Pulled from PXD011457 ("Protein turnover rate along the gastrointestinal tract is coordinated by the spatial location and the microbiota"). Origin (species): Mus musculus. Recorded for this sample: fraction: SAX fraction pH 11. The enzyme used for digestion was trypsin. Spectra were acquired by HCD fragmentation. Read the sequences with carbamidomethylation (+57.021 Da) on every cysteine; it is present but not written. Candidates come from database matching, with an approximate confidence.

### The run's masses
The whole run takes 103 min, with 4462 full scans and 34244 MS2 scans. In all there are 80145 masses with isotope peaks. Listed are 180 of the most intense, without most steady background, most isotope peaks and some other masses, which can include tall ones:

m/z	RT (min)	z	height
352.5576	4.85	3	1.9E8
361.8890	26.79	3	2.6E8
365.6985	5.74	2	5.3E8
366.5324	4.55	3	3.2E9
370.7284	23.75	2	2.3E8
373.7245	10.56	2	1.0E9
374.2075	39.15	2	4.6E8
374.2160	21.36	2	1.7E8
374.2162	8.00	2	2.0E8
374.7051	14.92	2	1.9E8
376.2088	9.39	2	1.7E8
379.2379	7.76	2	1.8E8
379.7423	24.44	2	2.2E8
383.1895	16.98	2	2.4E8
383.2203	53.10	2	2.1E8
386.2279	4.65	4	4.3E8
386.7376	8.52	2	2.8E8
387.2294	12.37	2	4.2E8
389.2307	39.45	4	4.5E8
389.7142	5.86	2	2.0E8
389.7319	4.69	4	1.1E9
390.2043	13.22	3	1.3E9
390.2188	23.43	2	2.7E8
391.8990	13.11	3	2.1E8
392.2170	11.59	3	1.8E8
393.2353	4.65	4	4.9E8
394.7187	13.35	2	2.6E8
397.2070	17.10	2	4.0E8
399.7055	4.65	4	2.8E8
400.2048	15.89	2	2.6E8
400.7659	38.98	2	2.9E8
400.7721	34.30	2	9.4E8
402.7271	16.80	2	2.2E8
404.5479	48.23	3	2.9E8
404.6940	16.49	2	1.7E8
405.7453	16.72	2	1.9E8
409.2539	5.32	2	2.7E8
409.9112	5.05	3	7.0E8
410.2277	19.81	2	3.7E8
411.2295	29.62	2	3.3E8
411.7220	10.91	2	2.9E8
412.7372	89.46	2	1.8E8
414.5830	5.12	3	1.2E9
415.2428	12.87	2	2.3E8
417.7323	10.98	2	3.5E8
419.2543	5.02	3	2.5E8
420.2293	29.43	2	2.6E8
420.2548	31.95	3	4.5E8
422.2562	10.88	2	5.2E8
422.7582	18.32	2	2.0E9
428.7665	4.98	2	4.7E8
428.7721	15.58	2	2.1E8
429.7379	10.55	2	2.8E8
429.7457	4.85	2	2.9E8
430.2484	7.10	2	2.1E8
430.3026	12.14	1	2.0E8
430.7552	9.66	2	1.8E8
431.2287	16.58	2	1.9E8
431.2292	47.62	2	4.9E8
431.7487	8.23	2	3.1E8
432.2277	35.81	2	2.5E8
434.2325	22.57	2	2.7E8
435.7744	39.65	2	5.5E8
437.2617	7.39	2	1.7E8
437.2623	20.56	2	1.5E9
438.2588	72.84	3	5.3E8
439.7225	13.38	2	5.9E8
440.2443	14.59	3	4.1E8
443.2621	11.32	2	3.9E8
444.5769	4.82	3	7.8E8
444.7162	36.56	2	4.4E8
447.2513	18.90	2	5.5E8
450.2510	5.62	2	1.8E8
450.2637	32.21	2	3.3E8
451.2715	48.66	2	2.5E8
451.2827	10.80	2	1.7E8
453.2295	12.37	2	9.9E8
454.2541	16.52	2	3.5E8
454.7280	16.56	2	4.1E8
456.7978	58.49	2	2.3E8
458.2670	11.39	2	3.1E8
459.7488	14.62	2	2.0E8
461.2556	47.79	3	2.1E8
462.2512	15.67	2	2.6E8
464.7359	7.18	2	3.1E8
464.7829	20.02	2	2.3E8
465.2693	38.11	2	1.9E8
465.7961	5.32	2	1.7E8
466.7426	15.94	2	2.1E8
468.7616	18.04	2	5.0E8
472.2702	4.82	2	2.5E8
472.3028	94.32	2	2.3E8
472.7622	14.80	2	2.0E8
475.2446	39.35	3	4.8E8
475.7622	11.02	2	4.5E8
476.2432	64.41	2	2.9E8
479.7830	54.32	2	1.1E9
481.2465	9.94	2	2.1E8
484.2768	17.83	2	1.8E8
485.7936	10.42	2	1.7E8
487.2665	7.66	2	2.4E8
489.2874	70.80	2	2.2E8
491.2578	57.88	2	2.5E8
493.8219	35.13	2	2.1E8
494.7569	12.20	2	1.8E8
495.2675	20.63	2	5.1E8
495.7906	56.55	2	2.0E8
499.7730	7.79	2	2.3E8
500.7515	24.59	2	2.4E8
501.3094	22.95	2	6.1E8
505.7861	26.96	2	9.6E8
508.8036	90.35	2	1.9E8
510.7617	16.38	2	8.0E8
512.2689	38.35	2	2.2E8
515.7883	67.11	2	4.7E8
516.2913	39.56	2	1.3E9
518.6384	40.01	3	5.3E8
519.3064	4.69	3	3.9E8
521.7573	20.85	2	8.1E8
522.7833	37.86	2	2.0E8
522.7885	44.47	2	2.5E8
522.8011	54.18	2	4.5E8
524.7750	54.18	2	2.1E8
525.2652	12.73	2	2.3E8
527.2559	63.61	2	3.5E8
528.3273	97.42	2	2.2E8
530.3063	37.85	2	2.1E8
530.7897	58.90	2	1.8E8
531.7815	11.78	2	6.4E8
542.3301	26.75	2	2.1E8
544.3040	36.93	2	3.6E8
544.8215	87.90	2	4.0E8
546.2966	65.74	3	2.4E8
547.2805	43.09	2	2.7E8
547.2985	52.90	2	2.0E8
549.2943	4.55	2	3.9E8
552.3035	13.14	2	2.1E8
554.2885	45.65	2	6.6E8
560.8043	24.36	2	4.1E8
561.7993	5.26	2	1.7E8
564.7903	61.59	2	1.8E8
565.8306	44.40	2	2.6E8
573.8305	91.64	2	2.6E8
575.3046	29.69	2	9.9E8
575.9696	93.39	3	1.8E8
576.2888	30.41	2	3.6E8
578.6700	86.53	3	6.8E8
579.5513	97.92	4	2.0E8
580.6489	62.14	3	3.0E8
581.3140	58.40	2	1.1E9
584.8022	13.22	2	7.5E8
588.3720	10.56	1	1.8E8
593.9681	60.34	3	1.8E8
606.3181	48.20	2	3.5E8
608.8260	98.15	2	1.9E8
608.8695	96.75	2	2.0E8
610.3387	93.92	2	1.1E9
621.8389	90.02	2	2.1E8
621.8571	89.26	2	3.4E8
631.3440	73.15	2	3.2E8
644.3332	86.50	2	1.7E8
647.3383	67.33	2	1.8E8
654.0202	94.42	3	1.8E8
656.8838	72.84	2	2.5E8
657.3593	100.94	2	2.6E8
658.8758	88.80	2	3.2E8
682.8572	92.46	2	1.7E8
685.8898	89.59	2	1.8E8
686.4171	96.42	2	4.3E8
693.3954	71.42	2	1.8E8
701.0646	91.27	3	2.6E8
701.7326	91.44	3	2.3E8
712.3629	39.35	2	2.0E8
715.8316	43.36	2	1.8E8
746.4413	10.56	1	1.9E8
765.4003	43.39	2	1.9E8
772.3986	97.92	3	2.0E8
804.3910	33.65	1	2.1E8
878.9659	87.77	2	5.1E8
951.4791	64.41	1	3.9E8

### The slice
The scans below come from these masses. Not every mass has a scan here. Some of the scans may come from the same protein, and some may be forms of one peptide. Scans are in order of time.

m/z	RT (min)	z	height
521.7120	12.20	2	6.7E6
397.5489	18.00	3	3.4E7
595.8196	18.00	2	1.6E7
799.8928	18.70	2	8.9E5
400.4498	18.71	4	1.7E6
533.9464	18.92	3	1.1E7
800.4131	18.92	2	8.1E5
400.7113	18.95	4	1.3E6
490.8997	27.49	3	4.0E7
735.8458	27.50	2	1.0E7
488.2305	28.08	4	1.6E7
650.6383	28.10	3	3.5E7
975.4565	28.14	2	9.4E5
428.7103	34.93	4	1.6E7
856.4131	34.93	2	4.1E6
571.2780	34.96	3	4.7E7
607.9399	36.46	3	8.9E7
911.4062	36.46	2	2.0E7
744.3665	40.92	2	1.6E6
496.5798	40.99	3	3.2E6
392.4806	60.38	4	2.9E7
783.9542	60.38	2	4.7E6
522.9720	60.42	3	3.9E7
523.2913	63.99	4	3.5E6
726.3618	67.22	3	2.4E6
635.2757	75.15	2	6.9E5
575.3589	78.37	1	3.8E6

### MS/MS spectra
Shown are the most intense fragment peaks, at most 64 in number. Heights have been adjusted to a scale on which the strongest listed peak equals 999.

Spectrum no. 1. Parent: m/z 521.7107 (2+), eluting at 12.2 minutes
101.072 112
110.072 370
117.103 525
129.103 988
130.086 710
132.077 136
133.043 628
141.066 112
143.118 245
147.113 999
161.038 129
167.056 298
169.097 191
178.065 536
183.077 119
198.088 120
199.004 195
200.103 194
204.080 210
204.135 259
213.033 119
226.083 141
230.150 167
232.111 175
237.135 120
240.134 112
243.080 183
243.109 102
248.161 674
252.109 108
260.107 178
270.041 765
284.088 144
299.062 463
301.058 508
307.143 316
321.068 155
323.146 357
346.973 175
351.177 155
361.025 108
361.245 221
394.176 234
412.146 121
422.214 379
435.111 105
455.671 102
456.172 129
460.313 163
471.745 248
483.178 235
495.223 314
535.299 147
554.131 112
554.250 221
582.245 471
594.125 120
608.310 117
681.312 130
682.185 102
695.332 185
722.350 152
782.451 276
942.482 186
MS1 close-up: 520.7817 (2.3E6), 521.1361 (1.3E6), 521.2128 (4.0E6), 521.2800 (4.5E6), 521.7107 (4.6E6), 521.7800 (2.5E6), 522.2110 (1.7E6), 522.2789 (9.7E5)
Peak annotations:
147.113 y1
307.143 y2
394.176 y3
495.223 y4
608.310 y5
722.350 y6
321.068 b2
435.111 b3
129.103 y1-H2O
130.086 y1-NH3
133.043 a1
Proposed sequence: CCNITSCK
Probability correct: 0.99
Other contenders: none close
Source protein: Mucin-2 (Muc2, Q80Z19)

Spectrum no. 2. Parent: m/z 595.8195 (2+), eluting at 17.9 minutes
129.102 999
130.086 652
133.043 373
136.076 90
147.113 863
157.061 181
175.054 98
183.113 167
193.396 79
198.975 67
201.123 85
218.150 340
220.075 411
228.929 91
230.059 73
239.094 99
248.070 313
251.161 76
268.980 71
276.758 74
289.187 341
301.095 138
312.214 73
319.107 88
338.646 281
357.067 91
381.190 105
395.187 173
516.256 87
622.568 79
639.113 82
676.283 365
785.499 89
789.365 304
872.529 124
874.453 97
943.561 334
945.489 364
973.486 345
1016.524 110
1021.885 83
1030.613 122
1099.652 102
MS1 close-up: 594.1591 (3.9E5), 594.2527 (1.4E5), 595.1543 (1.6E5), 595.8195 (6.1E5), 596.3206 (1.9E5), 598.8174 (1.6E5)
Peak annotations:
147.113 y1
218.150 y2
289.187 y3
785.499 y7
872.529 y8
943.561 y9
248.070 b2
319.107 b3
676.283 b6
338.646 b6++
789.365 b7
395.187 b7++
973.486 b9
129.102 y1-H2O
130.086 y1-NH3
201.123 y2-NH3
230.059 b2-H2O
301.095 b3-H2O
133.043 a1
220.075 a2
945.489 a9
Proposed sequence: CSASNRIIAAK
Probability correct: 0.99
Other contenders: none close
Source protein: Small ribosomal subunit protein eS21 (Rps21, Q9CQR2)

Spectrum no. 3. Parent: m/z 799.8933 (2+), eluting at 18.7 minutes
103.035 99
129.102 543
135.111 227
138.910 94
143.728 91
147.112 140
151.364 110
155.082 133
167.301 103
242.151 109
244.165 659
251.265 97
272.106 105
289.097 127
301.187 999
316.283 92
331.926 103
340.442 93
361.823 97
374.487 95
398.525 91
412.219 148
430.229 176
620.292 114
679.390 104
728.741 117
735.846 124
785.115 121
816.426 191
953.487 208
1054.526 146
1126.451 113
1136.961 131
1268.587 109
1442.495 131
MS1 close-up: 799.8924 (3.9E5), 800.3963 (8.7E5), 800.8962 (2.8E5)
Peak annotations:
147.112 y1
244.165 y2
301.187 y3
430.229 y4
816.426 y7
953.487 y8
1054.526 y9
735.846 y12++
129.102 y1-H2O
412.219 y4-H2O
272.106 b2-NH3
155.082 internal GP
289.097 internal CQ
Proposed sequence: KCQQTHCIIEGPK
Probability correct: 0.99
Other contenders: none close
Source protein: Mucin-2 (Muc2, Q80Z19)

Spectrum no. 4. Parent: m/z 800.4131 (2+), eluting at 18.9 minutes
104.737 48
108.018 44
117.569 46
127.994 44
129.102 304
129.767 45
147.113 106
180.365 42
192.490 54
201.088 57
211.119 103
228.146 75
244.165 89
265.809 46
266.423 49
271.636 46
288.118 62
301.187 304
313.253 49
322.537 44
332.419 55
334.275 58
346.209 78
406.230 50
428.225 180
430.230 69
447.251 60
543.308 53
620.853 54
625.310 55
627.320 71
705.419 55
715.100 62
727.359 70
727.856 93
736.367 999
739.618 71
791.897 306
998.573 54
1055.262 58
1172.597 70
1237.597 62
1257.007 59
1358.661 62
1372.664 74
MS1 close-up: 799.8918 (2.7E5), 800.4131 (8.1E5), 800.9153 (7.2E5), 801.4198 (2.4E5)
Peak annotations:
147.113 y1
346.209 y3
1172.597 y11
1372.664 y13
228.146 b2
428.225 b4
627.320 b6
727.359 b14++
129.102 y1-H2O
211.119 b2-NH3
1237.597 b12-NH3
791.897 parent-NH3++
727.856 b14++ isotope
Proposed sequence: ARAEAQARAEAEAQK
Probability correct: 0.90
Other contenders: none close
Source protein: LIM domain only 7 (Lmo7, A0AAQ4VMW3)

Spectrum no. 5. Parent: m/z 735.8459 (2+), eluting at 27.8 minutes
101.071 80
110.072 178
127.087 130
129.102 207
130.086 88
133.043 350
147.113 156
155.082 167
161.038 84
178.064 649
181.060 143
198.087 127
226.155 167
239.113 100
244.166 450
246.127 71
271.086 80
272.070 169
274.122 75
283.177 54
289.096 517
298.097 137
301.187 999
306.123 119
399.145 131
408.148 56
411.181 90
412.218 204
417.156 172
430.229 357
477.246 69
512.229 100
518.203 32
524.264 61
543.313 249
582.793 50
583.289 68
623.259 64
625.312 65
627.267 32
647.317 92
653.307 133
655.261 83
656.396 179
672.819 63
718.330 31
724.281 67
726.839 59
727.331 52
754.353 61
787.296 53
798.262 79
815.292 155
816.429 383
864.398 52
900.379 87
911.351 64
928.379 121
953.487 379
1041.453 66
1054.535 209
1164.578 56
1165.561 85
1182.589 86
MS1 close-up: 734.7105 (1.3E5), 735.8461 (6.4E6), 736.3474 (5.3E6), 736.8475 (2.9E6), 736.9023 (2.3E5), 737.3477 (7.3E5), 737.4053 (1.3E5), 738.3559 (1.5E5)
Against scan 3, this peptide measures about 128.09 Da lighter. Recurring here: that scan's y1, y2, y3, y4, y7, y8 and y9.
Peak annotations:
147.113 y1
244.166 y2
301.187 y3
430.229 y4
543.313 y5
656.396 y6
816.429 y7
953.487 y8
477.246 y8++
1054.535 y9
1182.589 y10
289.096 b2
417.156 b3
518.203 b4
655.261 b5
815.292 b6
408.148 b6++
928.379 b7
1041.453 b8
129.102 y1-H2O
130.086 y1-NH3
226.155 y2-H2O
283.177 y3-H2O
412.218 y4-H2O
1164.578 y10-H2O
1165.561 y10-NH3
582.793 y10-H2O++
583.289 y10-NH3++
647.317 y11-NH3++
271.086 b2-H2O
272.070 b2-NH3
399.145 b3-H2O
798.262 b6-NH3
911.351 b7-NH3
512.229 b8-H2O++
133.043 a1
627.267 a5
787.296 a6
900.379 a7
726.839 parent-H2O++
727.331 parent-NH3++
127.087 internal GP-CO
155.082 internal GP
239.113 internal TH
246.127 internal CI-CO
274.122 internal CI
298.097 internal HC
411.181 internal HCI
524.264 internal HCII
101.071 immonium Q
110.072 immonium H
Proposed sequence: CQQTHCIIEGPK
Probability correct: 0.99
Other contenders: none close
Source protein: Mucin-2 (Muc2, Q80Z19)

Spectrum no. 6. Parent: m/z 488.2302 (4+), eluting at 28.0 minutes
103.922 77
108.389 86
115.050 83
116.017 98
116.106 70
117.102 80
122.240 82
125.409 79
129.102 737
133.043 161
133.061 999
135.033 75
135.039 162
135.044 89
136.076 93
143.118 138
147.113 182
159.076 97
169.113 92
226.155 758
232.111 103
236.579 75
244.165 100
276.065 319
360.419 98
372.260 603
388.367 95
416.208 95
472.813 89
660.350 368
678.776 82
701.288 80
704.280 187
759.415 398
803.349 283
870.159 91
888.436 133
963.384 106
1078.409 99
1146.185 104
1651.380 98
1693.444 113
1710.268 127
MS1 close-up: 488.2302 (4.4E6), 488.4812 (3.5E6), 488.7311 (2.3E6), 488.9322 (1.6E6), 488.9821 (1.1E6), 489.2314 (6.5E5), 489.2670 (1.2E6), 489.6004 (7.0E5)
Peak annotations:
147.113 y1
372.260 y3
660.350 y5
759.415 y6
276.065 b2
1078.409 b10
129.102 y1-H2O
416.208 internal VCR
133.043 immonium C(cam)
Proposed sequence: DCVCREGGSGIVCQPKK
Probability correct: 0.90
Other contenders: none close
Source protein: Mucin-2 (Muc2, Q80Z19)

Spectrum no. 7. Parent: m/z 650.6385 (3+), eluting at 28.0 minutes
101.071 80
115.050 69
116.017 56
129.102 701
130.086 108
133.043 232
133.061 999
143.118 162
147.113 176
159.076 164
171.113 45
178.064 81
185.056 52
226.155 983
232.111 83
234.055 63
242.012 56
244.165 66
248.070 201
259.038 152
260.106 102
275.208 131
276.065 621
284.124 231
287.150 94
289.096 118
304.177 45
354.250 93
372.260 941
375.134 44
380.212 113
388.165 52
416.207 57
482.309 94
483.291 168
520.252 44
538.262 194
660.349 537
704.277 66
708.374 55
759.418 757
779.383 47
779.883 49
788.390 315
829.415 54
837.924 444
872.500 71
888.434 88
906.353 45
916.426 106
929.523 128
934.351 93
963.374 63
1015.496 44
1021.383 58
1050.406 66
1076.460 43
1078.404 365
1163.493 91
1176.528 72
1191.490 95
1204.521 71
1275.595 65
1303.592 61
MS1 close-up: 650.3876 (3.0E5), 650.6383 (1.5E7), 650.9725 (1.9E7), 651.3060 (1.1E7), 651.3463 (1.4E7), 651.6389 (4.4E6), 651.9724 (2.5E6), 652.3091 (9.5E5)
The same neutral mass as scan 6, at another charge and at about the same time. Shared peaks include scan 6's b2, b10, y1, y3, y5 and y6.
Peak annotations:
147.113 y1
275.208 y2
372.260 y3
660.349 y5
759.418 y6
380.212 y6++
872.500 y7
929.523 y8
708.374 y13++
788.390 y14++
837.924 y15++
276.065 b2
375.134 b3
934.351 b8
1021.383 b9
1078.404 b10
1191.490 b11
129.102 y1-H2O
130.086 y1-NH3
354.250 y3-H2O
482.309 y4-H2O
483.291 y4-NH3
779.383 y14-H2O++
779.883 y14-NH3++
829.415 y15-NH3++
248.070 a2
906.353 a8
1050.406 a10
1163.493 a11
115.050 internal GG
143.118 internal GI-CO
171.113 internal GI
226.155 internal PK
232.111 internal CV-CO
260.106 internal CV
289.096 internal CQ
388.165 internal VCQ
416.207 internal VCR
101.071 immonium Q
133.043 immonium C(cam)
Proposed sequence: DCVCREGGSGIVCQPKK
Probability correct: 0.99
Other contenders: none close
Source protein: Mucin-2 (Muc2, Q80Z19)

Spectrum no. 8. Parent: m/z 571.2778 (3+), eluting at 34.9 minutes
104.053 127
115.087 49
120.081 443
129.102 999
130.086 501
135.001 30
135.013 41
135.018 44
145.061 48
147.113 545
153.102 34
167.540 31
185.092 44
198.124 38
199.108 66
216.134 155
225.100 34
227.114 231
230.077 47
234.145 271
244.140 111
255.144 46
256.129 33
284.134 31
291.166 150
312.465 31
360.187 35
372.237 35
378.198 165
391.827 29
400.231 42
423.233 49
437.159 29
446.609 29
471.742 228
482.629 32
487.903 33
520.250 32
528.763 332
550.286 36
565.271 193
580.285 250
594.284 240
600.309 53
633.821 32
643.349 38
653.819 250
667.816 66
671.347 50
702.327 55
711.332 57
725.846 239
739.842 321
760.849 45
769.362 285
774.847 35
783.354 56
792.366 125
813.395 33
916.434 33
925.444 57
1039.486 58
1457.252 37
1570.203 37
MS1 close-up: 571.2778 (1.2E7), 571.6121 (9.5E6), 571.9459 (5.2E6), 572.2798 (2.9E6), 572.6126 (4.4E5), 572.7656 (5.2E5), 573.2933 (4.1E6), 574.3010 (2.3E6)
Peak annotations:
147.113 y1
234.145 y2
291.166 y3
378.198 y4
244.140 b2
400.231 b4
600.309 b6
671.347 b7
471.742 b9++
528.763 b10++
594.284 b11++
667.816 b12++
711.332 b13++
739.842 b14++
783.354 b15++
129.102 y1-H2O
130.086 y1-NH3
216.134 y2-H2O
360.187 y4-H2O
725.846 y14-H2O++
227.114 b2-NH3
284.134 b3-NH3
925.444 b9-NH3
1039.486 b10-NH3
520.250 b10-NH3++
702.327 b13-H2O++
774.847 b15-NH3++
372.237 a4
643.349 a7
565.271 parent-H2O+++
145.061 internal SG
230.077 internal DN
104.053 immonium M
120.081 immonium F
Proposed sequence: SRGVEAARDNMFSGSK
Probability correct: 0.99
Other contenders: none close
Source protein: Glucose-6-phosphate isomerase (Gpi, P06745)

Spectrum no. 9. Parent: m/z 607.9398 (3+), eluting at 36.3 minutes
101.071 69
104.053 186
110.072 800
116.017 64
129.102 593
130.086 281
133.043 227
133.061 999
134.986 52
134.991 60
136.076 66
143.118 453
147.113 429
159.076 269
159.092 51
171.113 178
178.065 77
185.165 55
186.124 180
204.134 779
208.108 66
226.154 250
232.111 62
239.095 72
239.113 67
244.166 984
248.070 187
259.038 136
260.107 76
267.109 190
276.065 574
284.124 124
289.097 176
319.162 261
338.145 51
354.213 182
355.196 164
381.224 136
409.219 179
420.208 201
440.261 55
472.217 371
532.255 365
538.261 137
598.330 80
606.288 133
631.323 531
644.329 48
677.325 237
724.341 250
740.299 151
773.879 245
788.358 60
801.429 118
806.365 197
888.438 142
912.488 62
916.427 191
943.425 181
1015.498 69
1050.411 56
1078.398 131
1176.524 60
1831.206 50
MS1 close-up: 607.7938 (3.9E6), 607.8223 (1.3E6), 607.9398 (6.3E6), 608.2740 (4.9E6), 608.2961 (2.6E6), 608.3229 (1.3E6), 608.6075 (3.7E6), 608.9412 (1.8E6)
Compared with scan 6, this peptide measures about 128.09 Da lighter. Recurring here: that scan's b2, b10 and y1. Moved by the same mass: that scan's y3 to 244.166 (y2 here), y5 to 532.255 (y4 here), y6 to 631.323 (y5 here).
Peak annotations:
147.113 y1
244.166 y2
532.255 y4
631.323 y5
801.429 y7
644.329 y12++
724.341 y13++
773.879 y14++
276.065 b2
1078.398 b10
129.102 y1-H2O
130.086 y1-NH3
226.154 y2-H2O
354.213 y3-H2O
355.196 y3-NH3
248.070 a2
1050.411 a10
101.071 immonium Q
133.043 immonium C(cam)
Proposed sequence: DCVCREGGSGIVCQPK
Probability correct: 0.99
Other contenders: none close
Source protein: Mucin-2 (Muc2, Q80Z19)

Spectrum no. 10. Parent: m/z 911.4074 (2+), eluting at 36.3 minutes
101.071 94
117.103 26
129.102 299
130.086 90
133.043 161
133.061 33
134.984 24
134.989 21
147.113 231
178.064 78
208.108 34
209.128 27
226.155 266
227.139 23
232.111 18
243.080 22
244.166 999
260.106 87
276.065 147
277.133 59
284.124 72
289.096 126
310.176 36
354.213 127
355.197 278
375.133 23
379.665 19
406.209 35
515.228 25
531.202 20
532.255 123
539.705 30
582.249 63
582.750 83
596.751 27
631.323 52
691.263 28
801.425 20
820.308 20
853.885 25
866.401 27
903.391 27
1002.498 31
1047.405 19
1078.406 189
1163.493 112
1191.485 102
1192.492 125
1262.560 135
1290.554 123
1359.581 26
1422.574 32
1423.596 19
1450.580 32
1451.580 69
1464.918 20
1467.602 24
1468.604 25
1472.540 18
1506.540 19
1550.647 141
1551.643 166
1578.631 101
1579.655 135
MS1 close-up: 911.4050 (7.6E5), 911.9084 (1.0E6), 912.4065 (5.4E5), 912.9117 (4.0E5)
The same neutral mass as scan 9, in a different charge state and at about the same time. Recurring here: that scan's b2, b10, y1, y2, y4, y5 and y7.
Peak annotations:
147.113 y1
244.166 y2
532.255 y4
631.323 y5
801.425 y7
1002.498 y10
853.885 y15++
276.065 b2
375.133 b3
691.263 b5
820.308 b6
1078.406 b10
539.705 b10++
1191.485 b11
1290.554 b12
1450.580 b13
1578.631 b14
129.102 y1-H2O
130.086 y1-NH3
226.155 y2-H2O
227.139 y2-NH3
354.213 y3-H2O
355.197 y3-NH3
515.228 y4-NH3
1163.493 a11
1262.560 a12
1550.647 a14
232.111 internal CV-CO
260.106 internal CV
289.096 internal CQ
101.071 immonium Q
133.043 immonium C(cam)
1192.492 b11 isotope
1551.643 a14 isotope
Proposed sequence: DCVCREGGSGIVCQPK
Probability correct: 0.99
Other contenders: none close
Source protein: Mucin-2 (Muc2, Q80Z19)

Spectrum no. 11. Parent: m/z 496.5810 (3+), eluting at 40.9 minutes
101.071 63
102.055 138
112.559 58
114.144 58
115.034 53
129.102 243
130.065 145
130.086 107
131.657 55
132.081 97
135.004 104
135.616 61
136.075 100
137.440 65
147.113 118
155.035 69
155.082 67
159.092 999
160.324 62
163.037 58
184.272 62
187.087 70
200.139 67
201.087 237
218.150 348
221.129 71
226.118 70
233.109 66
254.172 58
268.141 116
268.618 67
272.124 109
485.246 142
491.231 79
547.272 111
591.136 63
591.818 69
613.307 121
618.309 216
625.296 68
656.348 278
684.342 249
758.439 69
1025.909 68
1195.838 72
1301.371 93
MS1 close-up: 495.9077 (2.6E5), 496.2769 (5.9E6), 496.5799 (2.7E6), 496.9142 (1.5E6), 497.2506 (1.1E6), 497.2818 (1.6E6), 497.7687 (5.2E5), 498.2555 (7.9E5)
Peak annotations:
147.113 y1
218.150 y2
547.272 y5
618.309 y6
485.246 b4
613.307 b5
684.342 b6
129.102 y1-H2O
130.086 y1-NH3
200.139 y2-H2O
268.141 b2-NH3
101.071 a1
656.348 a6
201.087 internal EA
272.124 internal AEA
102.055 immonium E
159.092 immonium W
Proposed sequence: QREAQAWAEAEAK
Probability correct: 0.99
Other contenders: none close
Source protein: LIM domain only 7 (Lmo7, A0AAQ4VMW3)

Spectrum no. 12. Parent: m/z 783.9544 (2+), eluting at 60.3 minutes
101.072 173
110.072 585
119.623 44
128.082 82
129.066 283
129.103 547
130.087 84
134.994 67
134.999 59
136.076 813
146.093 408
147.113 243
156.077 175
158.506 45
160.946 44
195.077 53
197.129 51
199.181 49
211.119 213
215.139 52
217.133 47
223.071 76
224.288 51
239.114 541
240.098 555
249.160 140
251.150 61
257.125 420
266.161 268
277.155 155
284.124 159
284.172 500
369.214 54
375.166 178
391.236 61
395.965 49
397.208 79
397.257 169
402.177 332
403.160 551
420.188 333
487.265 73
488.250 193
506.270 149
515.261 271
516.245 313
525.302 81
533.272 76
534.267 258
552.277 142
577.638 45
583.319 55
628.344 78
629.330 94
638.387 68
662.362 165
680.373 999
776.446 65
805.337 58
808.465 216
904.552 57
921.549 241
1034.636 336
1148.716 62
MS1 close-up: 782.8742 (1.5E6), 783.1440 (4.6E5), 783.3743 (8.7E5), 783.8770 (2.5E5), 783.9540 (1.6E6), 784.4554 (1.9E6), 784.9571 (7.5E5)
Peak annotations:
147.113 y1
284.172 y2
397.257 y3
583.319 y5
680.373 y6
808.465 y7
921.549 y8
1034.636 y9
257.125 b2
420.188 b3
533.272 b4
129.103 y1-H2O
130.087 y1-NH3
266.161 y2-H2O
662.362 y6-H2O
239.114 b2-H2O
240.098 b2-NH3
402.177 b3-H2O
403.160 b3-NH3
515.261 b4-H2O
516.245 b4-NH3
628.344 b5-H2O
629.330 b5-NH3
101.072 a1
249.160 internal YI-CO
251.150 internal IH
277.155 internal YI
284.124 internal PGE
397.208 internal PGEI
534.267 internal PGEIH
110.072 immonium H
136.076 immonium Y
Proposed sequence: QQYIILKPGEIHK
Probability correct: 0.99
Other contenders: none close
Source protein: Mucin-2 (Muc2, Q80Z19)

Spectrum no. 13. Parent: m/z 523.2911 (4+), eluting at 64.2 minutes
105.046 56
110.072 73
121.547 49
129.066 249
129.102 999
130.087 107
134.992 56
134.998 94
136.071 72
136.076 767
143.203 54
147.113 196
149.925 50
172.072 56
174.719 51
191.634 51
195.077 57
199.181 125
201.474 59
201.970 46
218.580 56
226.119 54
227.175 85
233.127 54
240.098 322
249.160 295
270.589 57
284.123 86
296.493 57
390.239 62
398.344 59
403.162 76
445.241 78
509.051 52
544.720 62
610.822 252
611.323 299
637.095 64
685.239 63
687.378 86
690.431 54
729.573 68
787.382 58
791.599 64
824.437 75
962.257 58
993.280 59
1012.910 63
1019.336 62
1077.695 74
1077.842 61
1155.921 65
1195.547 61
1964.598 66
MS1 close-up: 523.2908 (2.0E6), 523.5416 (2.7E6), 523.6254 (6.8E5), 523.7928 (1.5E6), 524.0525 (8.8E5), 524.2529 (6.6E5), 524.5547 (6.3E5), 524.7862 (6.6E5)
Peak annotations:
147.113 y1
445.241 y4
687.378 y6
824.437 y7
610.822 y11++
240.098 b2
403.162 b3
129.102 y1-H2O
130.087 y1-NH3
611.323 b5-H2O
284.123 internal PGE
390.239 internal YII
110.072 immonium H
136.076 immonium Y
Proposed sequence: (-17.03)-QQYIILKPGEIHKNPSNK
Probability correct: 0.90
Other contenders: none close
Source protein: Mucin-2 (Muc2, Q80Z19)

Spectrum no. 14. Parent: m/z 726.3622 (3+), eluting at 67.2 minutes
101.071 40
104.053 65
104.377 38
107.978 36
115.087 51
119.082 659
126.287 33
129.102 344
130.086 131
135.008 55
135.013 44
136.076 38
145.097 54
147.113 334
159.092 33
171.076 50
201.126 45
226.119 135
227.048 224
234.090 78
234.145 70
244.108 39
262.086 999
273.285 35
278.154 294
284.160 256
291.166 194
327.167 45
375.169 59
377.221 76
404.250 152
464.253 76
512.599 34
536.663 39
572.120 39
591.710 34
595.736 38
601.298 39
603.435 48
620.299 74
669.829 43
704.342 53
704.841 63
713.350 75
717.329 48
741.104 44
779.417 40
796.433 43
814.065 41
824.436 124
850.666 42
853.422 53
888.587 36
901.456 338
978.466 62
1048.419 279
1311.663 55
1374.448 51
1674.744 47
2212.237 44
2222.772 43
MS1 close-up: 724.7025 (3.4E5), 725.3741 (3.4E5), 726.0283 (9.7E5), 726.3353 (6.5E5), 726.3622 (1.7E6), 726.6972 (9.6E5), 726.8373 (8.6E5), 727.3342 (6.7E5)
Peak annotations:
147.113 y1
278.154 y2
377.221 y3
464.253 y4
978.466 y9
901.456 y16++
262.086 b2
375.169 b3
129.102 y1-H2O
130.086 y1-NH3
234.090 a2
101.071 immonium Q
104.053 immonium M
Proposed sequence: TCIPQNQTRVPCSAVSVMK selected as M+1
Probability correct: 0.90
Other contenders: none close
Source protein: Mucin-2 (Muc2, Q80Z19)

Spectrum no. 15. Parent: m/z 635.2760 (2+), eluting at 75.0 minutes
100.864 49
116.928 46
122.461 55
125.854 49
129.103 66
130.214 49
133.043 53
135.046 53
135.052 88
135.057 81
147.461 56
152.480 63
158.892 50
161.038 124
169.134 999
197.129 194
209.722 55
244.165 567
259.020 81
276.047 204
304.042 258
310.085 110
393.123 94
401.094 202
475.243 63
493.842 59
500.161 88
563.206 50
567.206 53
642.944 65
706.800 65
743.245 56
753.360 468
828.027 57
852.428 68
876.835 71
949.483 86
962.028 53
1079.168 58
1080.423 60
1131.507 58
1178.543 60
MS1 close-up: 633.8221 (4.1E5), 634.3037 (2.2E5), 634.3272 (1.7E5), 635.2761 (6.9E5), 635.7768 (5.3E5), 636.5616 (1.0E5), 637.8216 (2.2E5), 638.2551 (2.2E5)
Peak annotations:
244.165 y2
753.360 y6
852.428 y7
949.483 y8
475.243 y8++
129.103 y1-H2O
133.043 a1
Proposed sequence: CCPVYSCVPK
Probability correct: 0.90
Other contenders: none close
Source protein: Mucin-2 (Muc2, Q80Z19)

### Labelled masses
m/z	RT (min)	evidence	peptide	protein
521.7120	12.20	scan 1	CCNITSCK	Muc2
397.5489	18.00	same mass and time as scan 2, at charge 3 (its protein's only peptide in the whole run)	CSASNRIIAAK	Rps21 (rests on one peptide)
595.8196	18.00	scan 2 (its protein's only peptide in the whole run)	CSASNRIIAAK	Rps21 (rests on one peptide)
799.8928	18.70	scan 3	KCQQTHCIIEGPK	Muc2
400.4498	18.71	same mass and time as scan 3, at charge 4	KCQQTHCIIEGPK	Muc2
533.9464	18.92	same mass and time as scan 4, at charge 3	ARAEAQARAEAEAQK	Lmo7
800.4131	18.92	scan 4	ARAEAQARAEAEAQK	Lmo7
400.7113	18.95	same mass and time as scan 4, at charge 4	ARAEAQARAEAEAQK	Lmo7
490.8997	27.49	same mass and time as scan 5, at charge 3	CQQTHCIIEGPK	Muc2
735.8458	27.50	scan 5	CQQTHCIIEGPK	Muc2
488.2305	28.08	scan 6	DCVCREGGSGIVCQPKK	Muc2
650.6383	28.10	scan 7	DCVCREGGSGIVCQPKK	Muc2
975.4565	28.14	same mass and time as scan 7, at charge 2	DCVCREGGSGIVCQPKK	Muc2
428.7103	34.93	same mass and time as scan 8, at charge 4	SRGVEAARDNMFSGSK	Gpi
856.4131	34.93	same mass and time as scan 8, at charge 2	SRGVEAARDNMFSGSK	Gpi
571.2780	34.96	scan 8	SRGVEAARDNMFSGSK	Gpi
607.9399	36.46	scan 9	DCVCREGGSGIVCQPK	Muc2
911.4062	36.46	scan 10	DCVCREGGSGIVCQPK	Muc2
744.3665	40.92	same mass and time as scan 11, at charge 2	QREAQAWAEAEAK	Lmo7
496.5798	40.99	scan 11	QREAQAWAEAEAK	Lmo7
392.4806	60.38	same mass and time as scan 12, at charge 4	QQYIILKPGEIHK	Muc2
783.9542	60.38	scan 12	QQYIILKPGEIHK	Muc2
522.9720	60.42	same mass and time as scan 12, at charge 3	QQYIILKPGEIHK	Muc2
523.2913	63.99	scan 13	(-17.03)-QQYIILKPGEIHKNPSNK	Muc2
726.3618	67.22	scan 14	TCIPQNQTRVPCSAVSVMK selected as M+1	Muc2
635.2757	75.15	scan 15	CCPVYSCVPK	Muc2
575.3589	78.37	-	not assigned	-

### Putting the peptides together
- Scans 1, 3, 5, 6, 7, 9, 10, 12, 13, 14 and 15: 9 peptides of Mucin-2 (Muc2, Q80Z19). These scans cover residues 4233-4249, 4275-4282, 4310-4319, 4385-4415 and 4460-4478 of its 4576 residues.
- Scans 4 and 11: 2 peptides of LIM domain only 7 (Lmo7, A0AAQ4VMW3). These scans cover residues 1368-1380 and 1395-1409 of its 1713 residues.